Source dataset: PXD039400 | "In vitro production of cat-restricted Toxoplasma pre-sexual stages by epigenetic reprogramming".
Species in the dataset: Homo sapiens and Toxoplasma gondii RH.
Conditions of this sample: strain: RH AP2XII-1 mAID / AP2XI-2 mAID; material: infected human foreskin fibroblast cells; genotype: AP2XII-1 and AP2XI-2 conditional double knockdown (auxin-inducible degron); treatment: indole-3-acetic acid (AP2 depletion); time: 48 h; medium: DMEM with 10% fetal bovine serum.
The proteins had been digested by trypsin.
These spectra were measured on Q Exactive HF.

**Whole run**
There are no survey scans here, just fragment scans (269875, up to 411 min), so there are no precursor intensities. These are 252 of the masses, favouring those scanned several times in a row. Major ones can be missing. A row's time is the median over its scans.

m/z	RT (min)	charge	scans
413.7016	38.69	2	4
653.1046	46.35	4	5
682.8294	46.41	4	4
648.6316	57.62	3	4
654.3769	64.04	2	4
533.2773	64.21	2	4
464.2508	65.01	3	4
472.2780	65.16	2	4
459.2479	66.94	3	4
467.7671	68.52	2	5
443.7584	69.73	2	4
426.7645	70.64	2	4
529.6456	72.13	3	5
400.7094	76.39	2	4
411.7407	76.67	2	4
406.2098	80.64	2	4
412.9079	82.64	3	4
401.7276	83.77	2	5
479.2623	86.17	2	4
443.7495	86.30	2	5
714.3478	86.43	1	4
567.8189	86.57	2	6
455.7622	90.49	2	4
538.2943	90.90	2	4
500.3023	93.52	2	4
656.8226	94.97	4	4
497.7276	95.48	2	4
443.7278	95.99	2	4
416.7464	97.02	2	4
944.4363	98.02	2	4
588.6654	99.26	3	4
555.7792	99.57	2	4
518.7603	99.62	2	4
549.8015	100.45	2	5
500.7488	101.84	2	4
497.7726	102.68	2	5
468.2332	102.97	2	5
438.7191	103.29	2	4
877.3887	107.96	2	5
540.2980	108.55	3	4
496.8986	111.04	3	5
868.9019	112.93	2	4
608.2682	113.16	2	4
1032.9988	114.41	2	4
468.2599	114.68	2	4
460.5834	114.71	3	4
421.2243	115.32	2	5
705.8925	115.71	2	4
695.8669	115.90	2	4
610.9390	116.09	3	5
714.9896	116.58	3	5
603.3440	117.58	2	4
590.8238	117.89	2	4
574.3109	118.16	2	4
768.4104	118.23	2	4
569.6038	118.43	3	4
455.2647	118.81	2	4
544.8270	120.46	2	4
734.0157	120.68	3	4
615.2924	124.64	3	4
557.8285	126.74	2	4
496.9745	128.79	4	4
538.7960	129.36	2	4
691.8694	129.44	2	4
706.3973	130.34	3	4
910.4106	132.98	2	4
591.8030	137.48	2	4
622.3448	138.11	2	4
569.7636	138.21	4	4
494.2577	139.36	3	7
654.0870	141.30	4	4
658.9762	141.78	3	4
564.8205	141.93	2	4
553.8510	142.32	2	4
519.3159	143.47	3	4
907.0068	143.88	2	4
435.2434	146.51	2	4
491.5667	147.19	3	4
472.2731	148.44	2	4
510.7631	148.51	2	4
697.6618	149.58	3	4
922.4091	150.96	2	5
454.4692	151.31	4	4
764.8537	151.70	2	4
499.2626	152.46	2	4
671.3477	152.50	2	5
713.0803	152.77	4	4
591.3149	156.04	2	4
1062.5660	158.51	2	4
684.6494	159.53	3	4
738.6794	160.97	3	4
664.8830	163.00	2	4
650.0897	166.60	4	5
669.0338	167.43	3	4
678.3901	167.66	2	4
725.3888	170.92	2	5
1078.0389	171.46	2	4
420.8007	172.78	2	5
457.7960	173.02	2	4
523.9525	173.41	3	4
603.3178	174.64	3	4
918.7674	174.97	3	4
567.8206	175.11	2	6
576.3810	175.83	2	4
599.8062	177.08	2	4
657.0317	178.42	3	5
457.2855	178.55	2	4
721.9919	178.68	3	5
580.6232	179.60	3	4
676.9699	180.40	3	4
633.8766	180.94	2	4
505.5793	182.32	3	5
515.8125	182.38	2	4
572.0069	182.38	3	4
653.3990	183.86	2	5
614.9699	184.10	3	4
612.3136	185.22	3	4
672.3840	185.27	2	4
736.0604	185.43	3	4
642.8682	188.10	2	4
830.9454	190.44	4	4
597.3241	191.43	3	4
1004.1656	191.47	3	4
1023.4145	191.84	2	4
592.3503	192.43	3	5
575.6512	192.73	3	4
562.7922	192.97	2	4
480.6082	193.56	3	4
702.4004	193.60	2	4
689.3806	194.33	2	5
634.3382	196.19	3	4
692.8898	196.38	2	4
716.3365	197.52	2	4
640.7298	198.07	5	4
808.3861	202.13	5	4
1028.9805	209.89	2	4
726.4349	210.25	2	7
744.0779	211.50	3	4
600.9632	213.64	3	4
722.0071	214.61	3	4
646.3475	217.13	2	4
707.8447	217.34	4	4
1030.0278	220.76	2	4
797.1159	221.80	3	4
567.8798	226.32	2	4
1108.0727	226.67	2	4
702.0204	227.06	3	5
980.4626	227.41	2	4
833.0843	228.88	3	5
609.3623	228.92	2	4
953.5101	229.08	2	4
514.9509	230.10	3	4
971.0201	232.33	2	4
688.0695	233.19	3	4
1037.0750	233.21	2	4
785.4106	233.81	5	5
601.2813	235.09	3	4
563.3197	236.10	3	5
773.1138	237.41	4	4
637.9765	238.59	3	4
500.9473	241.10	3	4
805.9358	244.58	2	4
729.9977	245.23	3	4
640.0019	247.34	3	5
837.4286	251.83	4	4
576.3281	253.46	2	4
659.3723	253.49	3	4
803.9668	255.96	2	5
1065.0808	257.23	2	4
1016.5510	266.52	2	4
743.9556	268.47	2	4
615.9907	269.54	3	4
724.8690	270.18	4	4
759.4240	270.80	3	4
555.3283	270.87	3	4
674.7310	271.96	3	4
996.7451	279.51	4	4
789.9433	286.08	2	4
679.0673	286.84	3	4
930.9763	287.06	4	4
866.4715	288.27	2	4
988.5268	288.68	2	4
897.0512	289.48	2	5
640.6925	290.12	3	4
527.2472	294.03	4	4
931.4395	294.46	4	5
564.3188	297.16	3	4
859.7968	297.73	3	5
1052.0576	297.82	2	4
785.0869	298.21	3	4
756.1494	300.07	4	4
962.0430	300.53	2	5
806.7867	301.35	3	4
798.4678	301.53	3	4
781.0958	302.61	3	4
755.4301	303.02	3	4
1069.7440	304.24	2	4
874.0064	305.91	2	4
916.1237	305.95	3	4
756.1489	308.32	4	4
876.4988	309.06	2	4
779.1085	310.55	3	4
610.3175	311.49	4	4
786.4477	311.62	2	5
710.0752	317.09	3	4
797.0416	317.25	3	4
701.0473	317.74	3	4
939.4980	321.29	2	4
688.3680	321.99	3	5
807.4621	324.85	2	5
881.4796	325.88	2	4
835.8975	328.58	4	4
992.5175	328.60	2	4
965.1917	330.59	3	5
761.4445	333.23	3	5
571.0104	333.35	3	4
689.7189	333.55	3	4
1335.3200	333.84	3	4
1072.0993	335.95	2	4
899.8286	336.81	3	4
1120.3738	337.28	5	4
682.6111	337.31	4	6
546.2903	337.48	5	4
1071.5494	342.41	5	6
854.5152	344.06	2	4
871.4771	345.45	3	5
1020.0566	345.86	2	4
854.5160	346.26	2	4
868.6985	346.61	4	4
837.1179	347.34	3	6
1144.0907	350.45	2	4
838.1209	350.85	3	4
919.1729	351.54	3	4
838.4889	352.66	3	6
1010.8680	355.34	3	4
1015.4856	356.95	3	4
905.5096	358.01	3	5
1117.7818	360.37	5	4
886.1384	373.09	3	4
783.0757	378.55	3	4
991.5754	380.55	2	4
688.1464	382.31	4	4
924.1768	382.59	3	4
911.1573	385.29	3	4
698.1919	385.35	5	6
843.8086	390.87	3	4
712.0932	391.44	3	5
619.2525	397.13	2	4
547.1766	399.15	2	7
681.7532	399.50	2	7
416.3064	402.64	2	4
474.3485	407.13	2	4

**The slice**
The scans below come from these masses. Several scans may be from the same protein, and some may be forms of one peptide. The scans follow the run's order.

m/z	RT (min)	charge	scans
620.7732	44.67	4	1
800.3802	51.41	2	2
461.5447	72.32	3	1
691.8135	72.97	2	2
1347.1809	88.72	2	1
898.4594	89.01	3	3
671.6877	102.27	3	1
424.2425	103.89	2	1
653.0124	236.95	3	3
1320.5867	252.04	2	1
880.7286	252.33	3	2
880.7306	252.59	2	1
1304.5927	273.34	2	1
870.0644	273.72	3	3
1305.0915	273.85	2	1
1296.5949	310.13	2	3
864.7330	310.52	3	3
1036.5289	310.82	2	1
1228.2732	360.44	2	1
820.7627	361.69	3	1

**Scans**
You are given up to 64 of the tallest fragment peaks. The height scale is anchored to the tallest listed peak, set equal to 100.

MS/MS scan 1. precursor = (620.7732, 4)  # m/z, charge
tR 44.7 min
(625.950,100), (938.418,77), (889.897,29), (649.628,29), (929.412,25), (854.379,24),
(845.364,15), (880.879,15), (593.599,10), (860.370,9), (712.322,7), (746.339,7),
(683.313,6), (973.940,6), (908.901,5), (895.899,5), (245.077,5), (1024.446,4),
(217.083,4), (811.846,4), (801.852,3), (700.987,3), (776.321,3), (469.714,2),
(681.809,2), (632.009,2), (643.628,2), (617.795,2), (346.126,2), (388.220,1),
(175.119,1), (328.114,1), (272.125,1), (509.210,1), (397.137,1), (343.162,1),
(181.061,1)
Explained peaks: 175.119 y1 +R, 681.809 y10^2, 746.339 y11^2 +E, 854.379 y13^2 +SE, 889.897 y14^2 +A, 593.599 y14^3, 938.418 y15^2 +P, 625.950 y15^3, 973.940 y16^2 +A, 649.628 y16^3, 683.313 y17^3 +T, 712.322 y18^3 +S, 245.077 b2 +DE, 346.126 b3 +T, 860.370 b9, 801.852 y12-H2O^2, 845.364 y13-H2O^2, 880.879 y14-H2O^2, 929.412 y15-H2O^2, 328.114 b3-H2O, 217.083 a2
Ranking:
  DETSTAPASEEETREEEERER: 0.99
Source protein: Pep3/Vps18/deep orange family protein (TGRH88_014470, A0A7J6KAI9, Toxoplasma gondii)

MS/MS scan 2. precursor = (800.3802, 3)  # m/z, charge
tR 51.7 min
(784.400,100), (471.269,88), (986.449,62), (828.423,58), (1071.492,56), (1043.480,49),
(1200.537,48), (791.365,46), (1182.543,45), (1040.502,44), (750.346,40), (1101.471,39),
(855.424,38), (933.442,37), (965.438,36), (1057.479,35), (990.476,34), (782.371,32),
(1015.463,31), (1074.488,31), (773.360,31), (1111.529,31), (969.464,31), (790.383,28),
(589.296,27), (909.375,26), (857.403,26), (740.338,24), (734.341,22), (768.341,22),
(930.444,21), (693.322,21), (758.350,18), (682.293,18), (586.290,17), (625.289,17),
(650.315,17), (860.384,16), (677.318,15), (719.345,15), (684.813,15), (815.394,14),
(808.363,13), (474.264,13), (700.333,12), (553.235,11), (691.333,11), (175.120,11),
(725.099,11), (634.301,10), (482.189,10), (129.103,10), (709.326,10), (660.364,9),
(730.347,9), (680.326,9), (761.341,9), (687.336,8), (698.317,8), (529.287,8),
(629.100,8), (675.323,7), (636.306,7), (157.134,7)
Explained peaks: 175.120 y1 +R, 471.269 y4 +PAQ, 586.290 y5 +D, 687.336 y6 +T, 784.400 y7 +P, 855.424 y8 +A, 969.464 y9 +N, 1040.502 y10 +A, 1111.529 y11 +A, 680.326 y13-NH3^2, 815.394 y16-H2O^2, 157.134 a2
Ranking:
  ALSTN(deam)DM(ox)TLGQHAANAPTDPAQR isolated at M+2: 0.65
  ALSTNDM(ox)TLGQ(deam)HAANAPTDPAQR isolated at M+2: 0.15
  ALSTNDM(ox)TLGQHAANAPTDPAQR isolated at M+3: 0.10
Deamidation and a 13C precursor both add about 1 Da.
Source protein: Pep3/Vps18/deep orange family protein (TGRH88_014470, A0A7J6KAI9, Toxoplasma gondii)

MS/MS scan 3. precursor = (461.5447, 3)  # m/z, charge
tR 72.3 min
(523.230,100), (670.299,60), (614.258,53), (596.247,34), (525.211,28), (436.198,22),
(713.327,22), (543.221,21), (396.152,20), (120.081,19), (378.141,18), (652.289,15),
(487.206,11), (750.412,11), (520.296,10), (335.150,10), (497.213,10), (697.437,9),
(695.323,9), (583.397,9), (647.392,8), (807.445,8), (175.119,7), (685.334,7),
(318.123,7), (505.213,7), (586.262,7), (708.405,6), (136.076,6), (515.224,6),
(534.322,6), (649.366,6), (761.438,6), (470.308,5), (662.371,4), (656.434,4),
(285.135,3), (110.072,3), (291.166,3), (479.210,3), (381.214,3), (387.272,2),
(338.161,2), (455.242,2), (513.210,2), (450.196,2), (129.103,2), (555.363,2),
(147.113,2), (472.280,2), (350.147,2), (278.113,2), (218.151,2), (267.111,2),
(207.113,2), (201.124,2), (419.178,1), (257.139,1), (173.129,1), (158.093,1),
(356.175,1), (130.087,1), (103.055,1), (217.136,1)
Explained peaks: 175.119 y1 +R, 335.150 y2 +C(cam), 436.198 y3 +T, 523.230 y4 +S, 670.299 y5 +F, 396.152 b3 +EEH, 543.221 b4 +F, 614.258 b5 +A, 713.327 b6 +V, 158.093 y1-NH3, 318.123 y2-NH3, 652.289 y5-H2O, 378.141 b3-H2O, 525.211 b4-H2O, 596.247 b5-H2O, 695.323 b6-H2O, 515.224 a4, 586.262 a5, 685.334 a6, 257.139 int HF-CO, 267.111 int EH, 285.135 int HF, 356.175 int HFA, 455.242 int HFAV, 110.072 H immonium, 120.081 F immonium
Ranking:
  EEHFAVFSTC(cam)R: 0.99
Source protein: SAG-related sequence SRS25 (BN1205_035070, B9PSP5, Toxoplasma gondii)

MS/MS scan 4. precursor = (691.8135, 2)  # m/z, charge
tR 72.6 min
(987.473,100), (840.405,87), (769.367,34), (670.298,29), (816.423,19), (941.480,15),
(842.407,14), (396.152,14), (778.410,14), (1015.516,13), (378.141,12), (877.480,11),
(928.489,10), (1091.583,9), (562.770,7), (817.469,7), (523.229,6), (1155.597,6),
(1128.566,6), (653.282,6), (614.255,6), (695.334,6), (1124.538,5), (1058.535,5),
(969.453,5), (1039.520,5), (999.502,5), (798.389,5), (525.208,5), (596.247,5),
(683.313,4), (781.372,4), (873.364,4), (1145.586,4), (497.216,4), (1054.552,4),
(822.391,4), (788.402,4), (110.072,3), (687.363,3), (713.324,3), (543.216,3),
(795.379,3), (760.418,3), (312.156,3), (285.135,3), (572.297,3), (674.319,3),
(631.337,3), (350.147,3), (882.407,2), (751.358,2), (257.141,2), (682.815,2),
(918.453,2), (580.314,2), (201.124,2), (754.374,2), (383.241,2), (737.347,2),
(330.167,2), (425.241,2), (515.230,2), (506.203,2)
The same neutral mass as scan 3, in a different charge state and at about the same time. Shared peaks include scan 3's b3, b4, b5, b6, y4 and y5.
Explained peaks: 523.229 y4, 670.298 y5 +F, 769.367 y6 +V, 840.405 y7 +A, 987.473 y8 +F, 1124.538 y9 +H, 562.770 y9^2, 396.152 b3 +EEH, 543.216 b4 +F, 614.255 b5 +A, 713.324 b6 +V, 506.203 y4-NH3, 751.358 y6-H2O, 822.391 y7-H2O, 969.453 y8-H2O, 378.141 b3-H2O, 525.208 b4-H2O, 596.247 b5-H2O, 257.141 int HF-CO, 285.135 int HF, 110.072 H immonium
Ranking:
  EEHFAVFSTC(cam)R: 0.99
Source protein: SAG-related sequence SRS25 (BN1205_035070, B9PSP5, Toxoplasma gondii)

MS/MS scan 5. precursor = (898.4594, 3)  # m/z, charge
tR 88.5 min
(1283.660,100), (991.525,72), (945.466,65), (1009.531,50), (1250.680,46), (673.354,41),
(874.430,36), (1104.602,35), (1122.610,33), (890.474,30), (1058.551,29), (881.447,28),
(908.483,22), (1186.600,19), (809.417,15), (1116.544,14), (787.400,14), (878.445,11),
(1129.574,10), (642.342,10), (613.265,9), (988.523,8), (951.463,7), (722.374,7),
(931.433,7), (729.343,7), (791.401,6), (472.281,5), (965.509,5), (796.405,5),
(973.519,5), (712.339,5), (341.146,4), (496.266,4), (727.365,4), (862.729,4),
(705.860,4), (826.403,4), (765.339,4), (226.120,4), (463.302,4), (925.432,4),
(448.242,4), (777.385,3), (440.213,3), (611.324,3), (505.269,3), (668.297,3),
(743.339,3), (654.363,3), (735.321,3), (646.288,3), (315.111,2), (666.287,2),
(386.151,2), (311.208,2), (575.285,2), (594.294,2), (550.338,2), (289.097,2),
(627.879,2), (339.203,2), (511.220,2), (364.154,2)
Explained peaks: 448.242 y4, 673.354 y6 +PQ, 787.400 y7 +N, 874.430 y8 +S, 945.466 y9 +A, 1058.551 y10 +I, 1129.574 y11 +A, 1186.600 y12 +G, 1283.660 y13 +P, 642.342 y13^2, 463.302 b4, 550.338 b5 +S, 722.374 b7 +GD, 809.417 b8 +S, 908.483 b9 +V, 1009.531 b10 +T, 505.269 b10^2, 1122.610 b11 +I, 1250.680 b12 +Q, 705.860 b13^2 +C(cam), 777.385 y15-H2O^2, 791.401 b8-H2O, 890.474 b9-H2O, 991.525 b10-H2O, 496.266 b10-H2O^2, 1104.602 b11-H2O, 226.120 int PQ, 289.097 int QC(cam), 315.111 int C(cam)PG, 339.203 int PGAI, 341.146 int PQD, 386.151 int QC(cam)P, 440.213 int PQDV
Ranking:
  ILVHSGDSVTIQC(cam)PGAIASNPQDVSK: 0.99
Source protein: SAG-related sequence SRS25 (BN1205_035070, B9PSP5, Toxoplasma gondii)

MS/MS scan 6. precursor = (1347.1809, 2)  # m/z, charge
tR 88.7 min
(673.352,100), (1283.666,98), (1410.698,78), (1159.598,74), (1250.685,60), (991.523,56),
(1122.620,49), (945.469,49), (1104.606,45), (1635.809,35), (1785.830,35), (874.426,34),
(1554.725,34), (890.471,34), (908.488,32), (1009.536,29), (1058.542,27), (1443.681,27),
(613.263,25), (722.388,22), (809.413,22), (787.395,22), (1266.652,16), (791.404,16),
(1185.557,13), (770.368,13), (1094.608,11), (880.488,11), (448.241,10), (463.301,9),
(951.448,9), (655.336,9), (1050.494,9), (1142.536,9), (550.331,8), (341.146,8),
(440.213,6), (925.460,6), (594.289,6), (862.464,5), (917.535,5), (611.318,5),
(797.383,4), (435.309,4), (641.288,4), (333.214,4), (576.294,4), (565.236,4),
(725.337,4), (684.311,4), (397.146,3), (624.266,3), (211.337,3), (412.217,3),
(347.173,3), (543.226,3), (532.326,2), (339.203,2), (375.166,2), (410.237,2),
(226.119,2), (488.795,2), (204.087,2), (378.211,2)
Same neutral mass as scan 5, in a different charge state and at about the same time. Shared peaks include that scan's b12, y4, y6, y7, y8, y9, y10 and y13.
Explained peaks: 333.214 y3 +VSK, 448.241 y4 +D, 576.294 y5 +Q, 673.352 y6 +P, 787.395 y7 +N, 874.426 y8 +S, 945.469 y9 +A, 1058.542 y10 +I, 1283.666 y13 +PGA, 1443.681 y14 +C(cam), 463.301 b4, 550.331 b5 +S, 722.388 b7 +GD, 809.413 b8 +S, 908.488 b9 +V, 1009.536 b10 +T, 1122.620 b11 +I, 1250.685 b12 +Q, 1410.698 b13 +C(cam), 1635.809 b16 +PGA, 655.336 y6-H2O, 770.368 y7-NH3, 1266.652 y13-NH3, 1554.725 y15-NH3, 532.326 b5-H2O, 791.404 b8-H2O, 890.471 b9-H2O, 991.523 b10-H2O, 1104.606 b11-H2O, 435.309 a4, 880.488 a9, 226.119 int PQ, 339.203 int PGAI, 341.146 int PQD, 397.146 int HSGD, 410.237 int PGAIA, 440.213 int PQDV
Ranking:
  ILVHSGDSVTIQC(cam)PGAIASNPQDVSK: 0.99
Source protein: SAG-related sequence SRS25 (BN1205_035070, B9PSP5, Toxoplasma gondii)

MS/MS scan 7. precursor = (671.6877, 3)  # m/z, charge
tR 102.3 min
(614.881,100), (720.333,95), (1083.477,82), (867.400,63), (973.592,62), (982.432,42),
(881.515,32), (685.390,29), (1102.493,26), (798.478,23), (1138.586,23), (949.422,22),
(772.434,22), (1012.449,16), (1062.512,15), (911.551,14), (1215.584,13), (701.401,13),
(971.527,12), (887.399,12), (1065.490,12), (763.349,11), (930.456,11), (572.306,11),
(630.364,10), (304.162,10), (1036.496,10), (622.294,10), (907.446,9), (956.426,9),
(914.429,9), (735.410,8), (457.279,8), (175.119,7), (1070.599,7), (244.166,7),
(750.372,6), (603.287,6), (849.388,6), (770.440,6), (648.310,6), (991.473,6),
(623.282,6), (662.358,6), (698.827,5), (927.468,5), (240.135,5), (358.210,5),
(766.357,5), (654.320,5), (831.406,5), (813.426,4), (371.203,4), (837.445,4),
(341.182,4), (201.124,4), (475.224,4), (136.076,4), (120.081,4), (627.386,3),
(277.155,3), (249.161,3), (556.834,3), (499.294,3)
Explained peaks: 244.166 y2 +PK, 358.210 y3 +N, 457.279 y4 +V, 572.306 y5 +D, 685.390 y6 +L, 798.478 y7 +I, 911.551 y8 +L, 887.399 b9, 1102.493 b11 +SQ, 1215.584 b12 +L, 341.182 y3-NH3, 956.426 b10-H2O, 120.081 F immonium
Ranking:
  STFTGHAANSQLILDVNPK: 0.90
Source protein: SAG-related sequence SRS25 (BN1205_035070, B9PSP5, Toxoplasma gondii)

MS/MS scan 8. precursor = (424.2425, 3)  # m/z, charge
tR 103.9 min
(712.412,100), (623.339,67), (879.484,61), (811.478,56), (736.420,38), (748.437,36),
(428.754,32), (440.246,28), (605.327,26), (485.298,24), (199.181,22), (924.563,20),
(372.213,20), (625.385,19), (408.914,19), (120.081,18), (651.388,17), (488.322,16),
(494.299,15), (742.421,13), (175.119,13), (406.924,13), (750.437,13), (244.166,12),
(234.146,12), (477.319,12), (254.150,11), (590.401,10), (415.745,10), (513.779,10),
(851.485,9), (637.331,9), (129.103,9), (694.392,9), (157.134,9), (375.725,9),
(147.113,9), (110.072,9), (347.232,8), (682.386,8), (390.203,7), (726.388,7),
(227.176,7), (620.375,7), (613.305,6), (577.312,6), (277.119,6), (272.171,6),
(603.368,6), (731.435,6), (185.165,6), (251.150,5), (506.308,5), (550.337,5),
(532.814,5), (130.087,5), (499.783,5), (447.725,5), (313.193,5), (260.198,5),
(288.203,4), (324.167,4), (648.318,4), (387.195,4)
Explained peaks: 147.113 y1 +K, 244.166 y2 +P, 603.368 b5, 750.437 b6 +F, 375.725 b6^2, 879.484 b7 +E, 440.246 b7^2, 513.779 b8^2 +F, 129.103 y1-H2O, 130.087 y1-NH3, 851.485 a7, 110.072 H immonium, 120.081 F immonium
Ranking:
  HVRPLFEFPK isolated at M+1: 0.95
Source protein: Pep3/Vps18/deep orange family protein (TGRH88_014470, A0A7J6KAI9, Toxoplasma gondii)

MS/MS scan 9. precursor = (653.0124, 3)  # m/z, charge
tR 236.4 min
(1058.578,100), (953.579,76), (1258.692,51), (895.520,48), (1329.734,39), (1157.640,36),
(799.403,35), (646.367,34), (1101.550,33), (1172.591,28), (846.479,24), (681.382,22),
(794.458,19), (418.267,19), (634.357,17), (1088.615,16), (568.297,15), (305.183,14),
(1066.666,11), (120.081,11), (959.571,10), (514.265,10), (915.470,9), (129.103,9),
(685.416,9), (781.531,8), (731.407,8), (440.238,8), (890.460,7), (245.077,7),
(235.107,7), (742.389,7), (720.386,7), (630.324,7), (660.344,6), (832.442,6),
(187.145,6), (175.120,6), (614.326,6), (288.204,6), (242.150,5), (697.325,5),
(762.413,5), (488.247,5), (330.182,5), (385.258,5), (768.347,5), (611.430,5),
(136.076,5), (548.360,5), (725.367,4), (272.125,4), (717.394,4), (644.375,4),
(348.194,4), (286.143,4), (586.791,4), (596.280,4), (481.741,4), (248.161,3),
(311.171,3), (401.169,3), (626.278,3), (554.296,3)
Explained peaks: 175.120 y1 +R, 440.238 y4 +AHG, 568.297 y5 +Q, 681.382 y6 +L, 794.458 y7 +L, 895.520 y8 +T, 1058.578 y9 +Y, 1157.640 y10 +V, 1258.692 y11 +T, 1329.734 y12 +A, 272.125 b3 +GVD, 401.169 b4 +E, 720.386 y13-H2O^2, 129.103 a2, 242.150 int LQ, 245.077 int DE, 136.076 Y immonium
Ranking:
  GVDEVQATVYTLLQAHGR: 0.99
Source protein: Pep3/Vps18/deep orange family protein (TGRH88_014470, A0A7J6KAI9, Toxoplasma gondii)

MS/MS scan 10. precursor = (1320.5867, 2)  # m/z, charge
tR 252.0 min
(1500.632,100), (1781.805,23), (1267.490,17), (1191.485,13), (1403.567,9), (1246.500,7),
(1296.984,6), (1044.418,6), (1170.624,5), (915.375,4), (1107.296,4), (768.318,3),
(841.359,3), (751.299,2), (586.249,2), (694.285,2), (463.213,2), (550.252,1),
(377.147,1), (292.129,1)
Explained peaks: 463.213 y5, 550.252 y6 +S, 768.318 y7 +W(diox), 915.375 y8 +F, 1044.418 y9 +E, 1191.485 y10 +F, 1403.567 y12 +PD, 1500.632 y13 +P, 1781.805 y16 +PIA, 751.299 y7-NH3, 694.285 b6-H2O, 841.359 b7-H2O, 292.129 int YQ, 377.147 int QTM(ox), 586.249 int PPDFE
Ranking:
  ATYQTM(ox)FPIAPPDFEFW(diox)SGGDSK: 0.40
Source protein: SAG-related sequence SRS25 (BN1205_035070, B9PSP5, Toxoplasma gondii), if the peptide is right

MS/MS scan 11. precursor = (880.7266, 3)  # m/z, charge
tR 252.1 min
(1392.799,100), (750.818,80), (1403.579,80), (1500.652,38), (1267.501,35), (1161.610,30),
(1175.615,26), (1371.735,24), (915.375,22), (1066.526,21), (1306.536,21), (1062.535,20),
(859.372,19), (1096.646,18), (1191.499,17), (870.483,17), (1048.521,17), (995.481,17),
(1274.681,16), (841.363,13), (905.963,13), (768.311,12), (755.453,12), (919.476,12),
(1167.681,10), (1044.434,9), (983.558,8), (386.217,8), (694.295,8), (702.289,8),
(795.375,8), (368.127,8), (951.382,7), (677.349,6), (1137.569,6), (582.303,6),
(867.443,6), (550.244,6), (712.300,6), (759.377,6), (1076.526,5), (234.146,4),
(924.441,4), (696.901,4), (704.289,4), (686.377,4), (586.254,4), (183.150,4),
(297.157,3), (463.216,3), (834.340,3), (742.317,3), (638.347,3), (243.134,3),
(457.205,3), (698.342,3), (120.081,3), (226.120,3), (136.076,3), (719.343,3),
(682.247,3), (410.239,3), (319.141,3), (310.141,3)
Explained peaks: 234.146 y2 +SK, 463.216 y5 +GGD, 550.244 y6 +S, 768.311 y7 +W(diox), 915.375 y8 +F, 1044.434 y9 +E, 1191.499 y10 +F, 1306.536 y11 +D, 1403.579 y12 +P, 702.289 y12^2, 1500.652 y13 +P, 750.818 y13^2, 712.300 b6, 859.372 b7 +F, 742.317 y13-NH3^2, 694.295 b6-H2O, 795.375 b7-CH4SO, 841.363 b7-H2O, 310.141 int PPD, 586.254 int PPDFE, 120.081 F immonium, 136.076 Y immonium
Ranking:
  ATYQTM(ox)FPIAPPDFEFW(diox)SGGDSK: 0.90
Source protein: SAG-related sequence SRS25 (BN1205_035070, B9PSP5, Toxoplasma gondii)

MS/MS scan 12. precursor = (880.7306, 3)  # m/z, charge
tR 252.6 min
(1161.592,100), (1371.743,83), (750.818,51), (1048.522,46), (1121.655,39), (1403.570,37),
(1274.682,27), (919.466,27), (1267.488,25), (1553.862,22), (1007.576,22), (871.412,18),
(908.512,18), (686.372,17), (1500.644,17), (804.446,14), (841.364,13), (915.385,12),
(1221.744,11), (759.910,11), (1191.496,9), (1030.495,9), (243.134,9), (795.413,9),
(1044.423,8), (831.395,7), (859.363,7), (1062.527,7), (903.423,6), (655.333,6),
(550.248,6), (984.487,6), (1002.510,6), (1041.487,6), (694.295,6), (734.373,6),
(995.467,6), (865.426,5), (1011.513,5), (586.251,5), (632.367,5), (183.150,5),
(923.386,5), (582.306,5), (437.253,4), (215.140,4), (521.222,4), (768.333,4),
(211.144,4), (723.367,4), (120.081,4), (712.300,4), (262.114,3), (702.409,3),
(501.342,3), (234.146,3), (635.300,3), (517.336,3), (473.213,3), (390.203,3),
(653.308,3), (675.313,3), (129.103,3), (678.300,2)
Explained peaks: 234.146 y2 +SK, 550.248 y6, 915.385 y8 +FW(diox), 1044.423 y9 +E, 1191.496 y10 +F, 1403.570 y12 +PD, 1500.644 y13 +P, 750.818 y13^2, 712.300 b6, 859.363 b7 +F, 129.103 y1-H2O, 694.295 b6-H2O, 841.364 b7-H2O, 586.251 int PPDFE, 120.081 F immonium
Ranking:
  ATYQTM(ox)FPIAPPDFEFW(diox)SGGDSK: 0.40
Source protein: SAG-related sequence SRS25 (BN1205_035070, B9PSP5, Toxoplasma gondii), if the peptide is right

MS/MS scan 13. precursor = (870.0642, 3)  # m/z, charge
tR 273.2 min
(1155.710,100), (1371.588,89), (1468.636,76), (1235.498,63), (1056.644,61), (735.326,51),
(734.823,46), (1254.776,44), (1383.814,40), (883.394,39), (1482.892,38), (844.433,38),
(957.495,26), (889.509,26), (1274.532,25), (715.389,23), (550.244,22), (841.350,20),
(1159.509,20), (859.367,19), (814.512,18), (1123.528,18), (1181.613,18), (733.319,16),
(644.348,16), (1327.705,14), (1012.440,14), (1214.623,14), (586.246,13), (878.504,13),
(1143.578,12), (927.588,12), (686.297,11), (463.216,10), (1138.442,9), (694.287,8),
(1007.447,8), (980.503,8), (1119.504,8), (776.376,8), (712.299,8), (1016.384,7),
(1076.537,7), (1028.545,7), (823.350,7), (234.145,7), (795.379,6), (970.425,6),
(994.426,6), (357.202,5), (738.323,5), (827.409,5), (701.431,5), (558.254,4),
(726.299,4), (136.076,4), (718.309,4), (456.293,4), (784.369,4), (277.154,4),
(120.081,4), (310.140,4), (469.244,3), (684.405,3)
Compared with scan 11, this peptide measures about 31.99 Da lighter. Recurring here: that scan's b6, b7, y2, y5 and y6. Shifted by that mass: scan 11's y8 to 883.394, y9 to 1012.440, y10 to 1159.509, y11 to 1274.532, y12 to 1371.588.
Explained peaks: 234.145 y2 +SK, 463.216 y5 +GGD, 550.244 y6 +S, 883.394 y8 +FW, 1012.440 y9 +E, 1159.509 y10 +F, 1274.532 y11 +D, 1371.588 y12 +P, 686.297 y12^2, 1468.636 y13 +P, 734.823 y13^2, 712.299 b6, 859.367 b7 +F, 718.309 y7-H2O, 994.426 y9-H2O, 694.287 b6-H2O, 841.350 b7-H2O, 1076.537 b10-CH4SO, 310.140 int PPD, 733.319 int PPDFEF, 120.081 F immonium, 136.076 Y immonium, 735.326 y13^2 13C
Ranking:
  ATYQTM(ox)FPIAPPDFEFWSGGDSK: 0.99
Source protein: SAG-related sequence SRS25 (BN1205_035070, B9PSP5, Toxoplasma gondii)

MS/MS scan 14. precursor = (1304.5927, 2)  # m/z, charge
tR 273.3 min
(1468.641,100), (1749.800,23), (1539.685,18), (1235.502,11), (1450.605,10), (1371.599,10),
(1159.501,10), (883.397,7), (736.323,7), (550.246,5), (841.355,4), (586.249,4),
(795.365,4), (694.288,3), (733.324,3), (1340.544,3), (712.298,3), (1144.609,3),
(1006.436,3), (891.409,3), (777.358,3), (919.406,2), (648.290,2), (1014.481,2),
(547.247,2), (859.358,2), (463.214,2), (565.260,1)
The same neutral mass as scan 13, in a different charge state and at about the same time. The peaks in common include scan 13's b6, b7, y5, y6, y8, y10, y12 and y13.
Explained peaks: 463.214 y5, 550.246 y6 +S, 736.323 y7 +W, 883.397 y8 +F, 1159.501 y10 +FE, 1371.599 y12 +PD, 1468.641 y13 +P, 1539.685 y14 +A, 1749.800 y16 +PI, 565.260 b5, 712.298 b6 +M(ox), 859.358 b7 +F, 1450.605 y13-H2O, 547.247 b5-H2O, 694.288 b6-H2O, 795.365 b7-CH4SO, 841.355 b7-H2O, 586.249 int PPDFE
Ranking:
  ATYQTM(ox)FPIAPPDFEFWSGGDSK: 0.99
Source protein: SAG-related sequence SRS25 (BN1205_035070, B9PSP5, Toxoplasma gondii)

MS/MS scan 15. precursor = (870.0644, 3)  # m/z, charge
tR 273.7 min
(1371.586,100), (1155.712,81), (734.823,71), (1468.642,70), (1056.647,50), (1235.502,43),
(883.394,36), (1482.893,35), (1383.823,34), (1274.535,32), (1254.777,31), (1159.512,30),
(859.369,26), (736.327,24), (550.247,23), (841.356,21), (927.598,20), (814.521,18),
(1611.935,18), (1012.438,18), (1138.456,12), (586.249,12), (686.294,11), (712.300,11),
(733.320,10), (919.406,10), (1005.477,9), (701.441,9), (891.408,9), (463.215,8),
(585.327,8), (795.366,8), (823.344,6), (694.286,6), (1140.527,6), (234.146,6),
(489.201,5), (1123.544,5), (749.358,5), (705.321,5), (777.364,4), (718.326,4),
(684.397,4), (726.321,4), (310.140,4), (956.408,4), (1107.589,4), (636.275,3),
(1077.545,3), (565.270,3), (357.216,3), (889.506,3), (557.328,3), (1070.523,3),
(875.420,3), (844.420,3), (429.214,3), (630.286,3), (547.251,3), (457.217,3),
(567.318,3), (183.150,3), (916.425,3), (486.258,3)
Same neutral mass as scan 14, in a different charge state and at about the same time. The peaks in common include that scan's b7, y5, y6, y7, y8, y10, y12 and y13.
Explained peaks: 234.146 y2 +SK, 463.215 y5 +GGD, 550.247 y6 +S, 736.327 y7 +W, 883.394 y8 +F, 1012.438 y9 +E, 1159.512 y10 +F, 1274.535 y11 +D, 1371.586 y12 +P, 686.294 y12^2, 1468.642 y13 +P, 734.823 y13^2, 875.420 y16^2 +PIA, 565.270 b5, 712.300 b6 +M(ox), 859.369 b7 +F, 956.408 b8 +P, 718.326 y7-H2O, 547.251 b5-H2O, 694.286 b6-H2O, 795.366 b7-CH4SO, 841.356 b7-H2O, 310.140 int PPD, 489.201 int PDFE, 586.249 int PPDFE, 733.320 int PPDFEF
Ranking:
  ATYQTM(ox)FPIAPPDFEFWSGGDSK: 0.99
Source protein: SAG-related sequence SRS25 (BN1205_035070, B9PSP5, Toxoplasma gondii)

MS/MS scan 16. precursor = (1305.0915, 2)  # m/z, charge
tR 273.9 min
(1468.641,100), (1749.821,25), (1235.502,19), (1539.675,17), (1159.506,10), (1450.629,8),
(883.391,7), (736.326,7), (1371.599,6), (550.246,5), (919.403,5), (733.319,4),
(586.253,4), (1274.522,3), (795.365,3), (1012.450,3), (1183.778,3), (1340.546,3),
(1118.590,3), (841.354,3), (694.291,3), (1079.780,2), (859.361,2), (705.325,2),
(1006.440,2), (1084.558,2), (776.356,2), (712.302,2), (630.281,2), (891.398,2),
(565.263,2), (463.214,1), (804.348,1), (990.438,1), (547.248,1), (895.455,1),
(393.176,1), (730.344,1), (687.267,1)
Explained peaks: 463.214 y5, 550.246 y6 +S, 736.326 y7 +W, 883.391 y8 +F, 1012.450 y9 +E, 1159.506 y10 +F, 1274.522 y11 +D, 1371.599 y12 +P, 1468.641 y13 +P, 1539.675 y14 +A, 1749.821 y16 +PI, 565.263 b5, 712.302 b6 +M(ox), 859.361 b7 +F, 1450.629 y13-H2O, 547.248 b5-H2O, 694.291 b6-H2O, 795.365 b7-CH4SO, 841.354 b7-H2O, 393.176 int TYQ, 586.253 int PPDFE, 733.319 int PPDFEF
Ranking:
  ATYQTM(ox)FPIAPPDFEFWSGGDSK isolated at M+1: 0.99
Source protein: SAG-related sequence SRS25 (BN1205_035070, B9PSP5, Toxoplasma gondii)

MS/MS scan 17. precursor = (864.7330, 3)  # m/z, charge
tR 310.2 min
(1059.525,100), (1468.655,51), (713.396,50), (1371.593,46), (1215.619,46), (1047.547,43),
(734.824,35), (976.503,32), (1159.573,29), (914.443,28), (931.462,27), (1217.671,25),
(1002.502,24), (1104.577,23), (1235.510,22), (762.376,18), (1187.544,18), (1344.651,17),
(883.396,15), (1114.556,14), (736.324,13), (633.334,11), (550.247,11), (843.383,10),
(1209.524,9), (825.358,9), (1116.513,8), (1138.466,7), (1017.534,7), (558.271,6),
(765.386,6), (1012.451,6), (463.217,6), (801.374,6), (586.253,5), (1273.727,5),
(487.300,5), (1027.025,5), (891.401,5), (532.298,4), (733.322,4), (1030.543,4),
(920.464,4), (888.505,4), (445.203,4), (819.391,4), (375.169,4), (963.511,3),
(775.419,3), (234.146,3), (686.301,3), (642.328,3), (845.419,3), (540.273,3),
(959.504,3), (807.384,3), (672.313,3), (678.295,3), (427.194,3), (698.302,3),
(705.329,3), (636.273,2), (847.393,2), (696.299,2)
Compared with scan 13, the neutral mass is about 15.99 Da lighter. Recurring here: scan 13's y5, y6, y8, y9, y12, y12^2, y13 and y13^2. Moved by the same mass: scan 13's b6 to 696.299, b7 to 843.383.
Explained peaks: 234.146 y2 +SK, 463.217 y5 +GGD, 550.247 y6 +S, 736.324 y7 +W, 883.396 y8 +F, 1012.451 y9 +E, 1371.593 y12 +PDF, 686.301 y12^2, 1468.655 y13 +P, 734.824 y13^2, 696.299 b6, 843.383 b7 +F, 445.203 y5-H2O, 678.295 b6-H2O, 825.358 b7-H2O, 586.253 int PPDFE, 636.273 int PDFEF, 733.322 int PPDFEF
Ranking:
  ATYQTMFPIAPPDFEFWSGGDSK: 0.90
Source protein: SAG-related sequence SRS25 (BN1205_035070, B9PSP5, Toxoplasma gondii)

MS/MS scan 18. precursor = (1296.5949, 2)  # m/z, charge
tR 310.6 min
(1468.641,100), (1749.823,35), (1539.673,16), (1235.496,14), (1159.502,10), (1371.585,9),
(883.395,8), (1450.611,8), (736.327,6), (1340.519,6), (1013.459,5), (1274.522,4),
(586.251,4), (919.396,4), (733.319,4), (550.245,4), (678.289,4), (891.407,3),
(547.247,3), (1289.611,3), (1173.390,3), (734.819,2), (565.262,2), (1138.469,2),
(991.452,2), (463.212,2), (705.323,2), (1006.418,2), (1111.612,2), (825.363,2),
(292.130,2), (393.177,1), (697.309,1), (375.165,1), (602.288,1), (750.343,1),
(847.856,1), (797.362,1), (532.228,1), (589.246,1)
Same neutral mass as scan 17, in a different charge state and at about the same time. The peaks in common include scan 17's y5, y6, y7, y8, y12, y13 and y13^2.
Explained peaks: 463.212 y5, 550.245 y6 +S, 736.327 y7 +W, 883.395 y8 +F, 1159.502 y10 +FE, 1274.522 y11 +D, 1371.585 y12 +P, 1468.641 y13 +P, 734.819 y13^2, 1539.673 y14 +A, 1749.823 y16 +PI, 565.262 b5, 532.228 y6-H2O, 1450.611 y13-H2O, 547.247 b5-H2O, 678.289 b6-H2O, 825.363 b7-H2O, 292.130 int YQ, 375.165 int TYQ-H2O, 393.177 int TYQ, 586.251 int PPDFE, 733.319 int PPDFEF
Ranking:
  ATYQTMFPIAPPDFEFWSGGDSK: 0.99
Source protein: SAG-related sequence SRS25 (BN1205_035070, B9PSP5, Toxoplasma gondii)

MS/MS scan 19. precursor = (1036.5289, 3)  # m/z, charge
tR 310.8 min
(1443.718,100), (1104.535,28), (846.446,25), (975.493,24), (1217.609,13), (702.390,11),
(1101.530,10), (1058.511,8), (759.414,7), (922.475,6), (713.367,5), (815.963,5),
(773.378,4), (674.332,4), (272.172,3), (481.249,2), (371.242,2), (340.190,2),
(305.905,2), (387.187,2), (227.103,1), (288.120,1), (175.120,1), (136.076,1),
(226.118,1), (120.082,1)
Explained peaks: 175.120 y1 +R, 272.172 y2 +P, 371.242 y3 +V, 702.390 y6 +PSF, 759.414 y7 +G, 846.446 y8 +S, 975.493 y9 +E, 1104.535 y10 +E, 1217.609 y11 +I, 1443.718 y13 +PE, 387.187 b4, 713.367 y13-H2O^2, 773.378 b8-H2O, 227.103 int PE, 288.120 int SEA, 340.190 int PEI, 120.082 F immonium
Ranking:
  VSEALGFSSLSFPALSAPEIEESGPSFVPR: 0.90
Source protein: Pep3/Vps18/deep orange family protein (TGRH88_014470, A0A7J6KAI9, Toxoplasma gondii)

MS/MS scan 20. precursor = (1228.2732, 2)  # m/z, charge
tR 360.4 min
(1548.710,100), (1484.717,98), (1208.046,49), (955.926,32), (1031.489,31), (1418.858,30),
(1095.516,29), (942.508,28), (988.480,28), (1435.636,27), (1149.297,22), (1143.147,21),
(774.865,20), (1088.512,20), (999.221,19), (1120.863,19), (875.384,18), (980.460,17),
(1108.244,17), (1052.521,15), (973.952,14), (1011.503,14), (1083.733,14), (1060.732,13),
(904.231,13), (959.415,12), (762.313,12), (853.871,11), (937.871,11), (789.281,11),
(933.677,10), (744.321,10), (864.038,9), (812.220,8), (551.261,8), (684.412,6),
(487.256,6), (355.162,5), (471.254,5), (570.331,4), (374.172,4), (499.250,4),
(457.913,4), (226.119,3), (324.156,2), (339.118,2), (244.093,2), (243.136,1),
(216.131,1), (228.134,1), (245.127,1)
Explained peaks: no assignments
Ranking: no confident match

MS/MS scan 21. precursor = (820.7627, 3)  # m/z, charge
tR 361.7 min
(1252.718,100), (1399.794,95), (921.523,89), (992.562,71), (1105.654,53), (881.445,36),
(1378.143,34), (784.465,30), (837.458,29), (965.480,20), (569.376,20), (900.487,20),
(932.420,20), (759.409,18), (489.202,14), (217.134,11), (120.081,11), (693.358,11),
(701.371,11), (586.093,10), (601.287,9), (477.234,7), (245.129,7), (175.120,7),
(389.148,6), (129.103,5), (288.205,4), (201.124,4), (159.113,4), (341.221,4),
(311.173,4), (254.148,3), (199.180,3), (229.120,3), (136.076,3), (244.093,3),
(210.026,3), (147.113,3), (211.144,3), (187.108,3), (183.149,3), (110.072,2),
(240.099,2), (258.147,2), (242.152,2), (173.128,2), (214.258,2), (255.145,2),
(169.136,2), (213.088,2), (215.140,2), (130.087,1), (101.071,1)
Explained peaks: 175.120 y1 +R, 288.205 y2 +L, 569.376 y5 +PLA, 784.465 y7 +SQ, 921.523 y8 +H, 992.562 y9 +A, 1105.654 y10 +L, 1252.718 y11 +F, 1399.794 y12 +F, 187.108 b2 +SV, 159.113 a2, 183.149 int PL-CO, 201.124 int DI-CO, 211.144 int PL, 217.134 int PF-CO, 229.120 int DI, 245.129 int PF, 389.148 int DIC(cam), 489.202 int PFED, 101.071 Q immonium, 110.072 H immonium, 120.081 F immonium
Ranking:
  SVPFEDIC(cam)LFFLAHSQPLALR: 0.99
Source protein: Pep3/Vps18/deep orange family protein (TGRH88_014470, A0A7J6KAI9, Toxoplasma gondii)

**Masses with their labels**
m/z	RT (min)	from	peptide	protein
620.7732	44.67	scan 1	DETSTAPASEEETREEEERER	Pep3/Vps18/deep orange family protein (A0A7J6KAI9)
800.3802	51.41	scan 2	ALSTN(deam)DM(ox)TLGQHAANAPTDPAQR isolated at M+2 (uncertain)	Pep3/Vps18/deep orange family protein (A0A7J6KAI9)
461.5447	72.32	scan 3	EEHFAVFSTC(cam)R	SAG-related sequence SRS25 (B9PSP5)
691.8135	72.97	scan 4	EEHFAVFSTC(cam)R	SAG-related sequence SRS25 (B9PSP5)
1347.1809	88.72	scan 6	ILVHSGDSVTIQC(cam)PGAIASNPQDVSK	SAG-related sequence SRS25 (B9PSP5)
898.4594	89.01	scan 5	ILVHSGDSVTIQC(cam)PGAIASNPQDVSK	SAG-related sequence SRS25 (B9PSP5)
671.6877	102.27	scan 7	STFTGHAANSQLILDVNPK	SAG-related sequence SRS25 (B9PSP5)
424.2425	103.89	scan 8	HVRPLFEFPK isolated at M+1	Pep3/Vps18/deep orange family protein (A0A7J6KAI9)
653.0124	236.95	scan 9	GVDEVQATVYTLLQAHGR	Pep3/Vps18/deep orange family protein (A0A7J6KAI9)
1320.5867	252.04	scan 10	ATYQTM(ox)FPIAPPDFEFW(diox)SGGDSK (only a guess)	SAG-related sequence SRS25 (B9PSP5), if the peptide is right
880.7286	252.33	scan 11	ATYQTM(ox)FPIAPPDFEFW(diox)SGGDSK	SAG-related sequence SRS25 (B9PSP5)
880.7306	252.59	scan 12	ATYQTM(ox)FPIAPPDFEFW(diox)SGGDSK (only a guess)	SAG-related sequence SRS25 (B9PSP5), if the peptide is right
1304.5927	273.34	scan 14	ATYQTM(ox)FPIAPPDFEFWSGGDSK	SAG-related sequence SRS25 (B9PSP5)
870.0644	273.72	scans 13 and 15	ATYQTM(ox)FPIAPPDFEFWSGGDSK	SAG-related sequence SRS25 (B9PSP5)
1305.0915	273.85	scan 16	ATYQTM(ox)FPIAPPDFEFWSGGDSK isolated at M+1	SAG-related sequence SRS25 (B9PSP5)
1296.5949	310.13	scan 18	ATYQTMFPIAPPDFEFWSGGDSK	SAG-related sequence SRS25 (B9PSP5)
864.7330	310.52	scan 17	ATYQTMFPIAPPDFEFWSGGDSK	SAG-related sequence SRS25 (B9PSP5)
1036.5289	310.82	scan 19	VSEALGFSSLSFPALSAPEIEESGPSFVPR	Pep3/Vps18/deep orange family protein (A0A7J6KAI9)
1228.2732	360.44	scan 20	unknown	-
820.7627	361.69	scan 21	SVPFEDIC(cam)LFFLAHSQPLALR	Pep3/Vps18/deep orange family protein (A0A7J6KAI9)

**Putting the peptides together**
- Scans 1, 2, 8, 9, 19 and 21: 6 peptides of Pep3/Vps18/deep orange family protein (TGRH88_014470, A0A7J6KAI9, Toxoplasma gondii). These scans cover residues 4-33, 174-183, 484-504, 589-609, 634-651 and 913-935 of its 1157 residues.
- Scans 3, 4, 5, 6, 7, 11, 13, 14, 15, 16, 17 and 18: 4 peptides of SAG-related sequence SRS25 (BN1205_035070, B9PSP5, Toxoplasma gondii). These scans cover residues 26-36, 44-69, 85-107 and 133-151 of its 191 residues. Scans 10 and 12 may belong here too.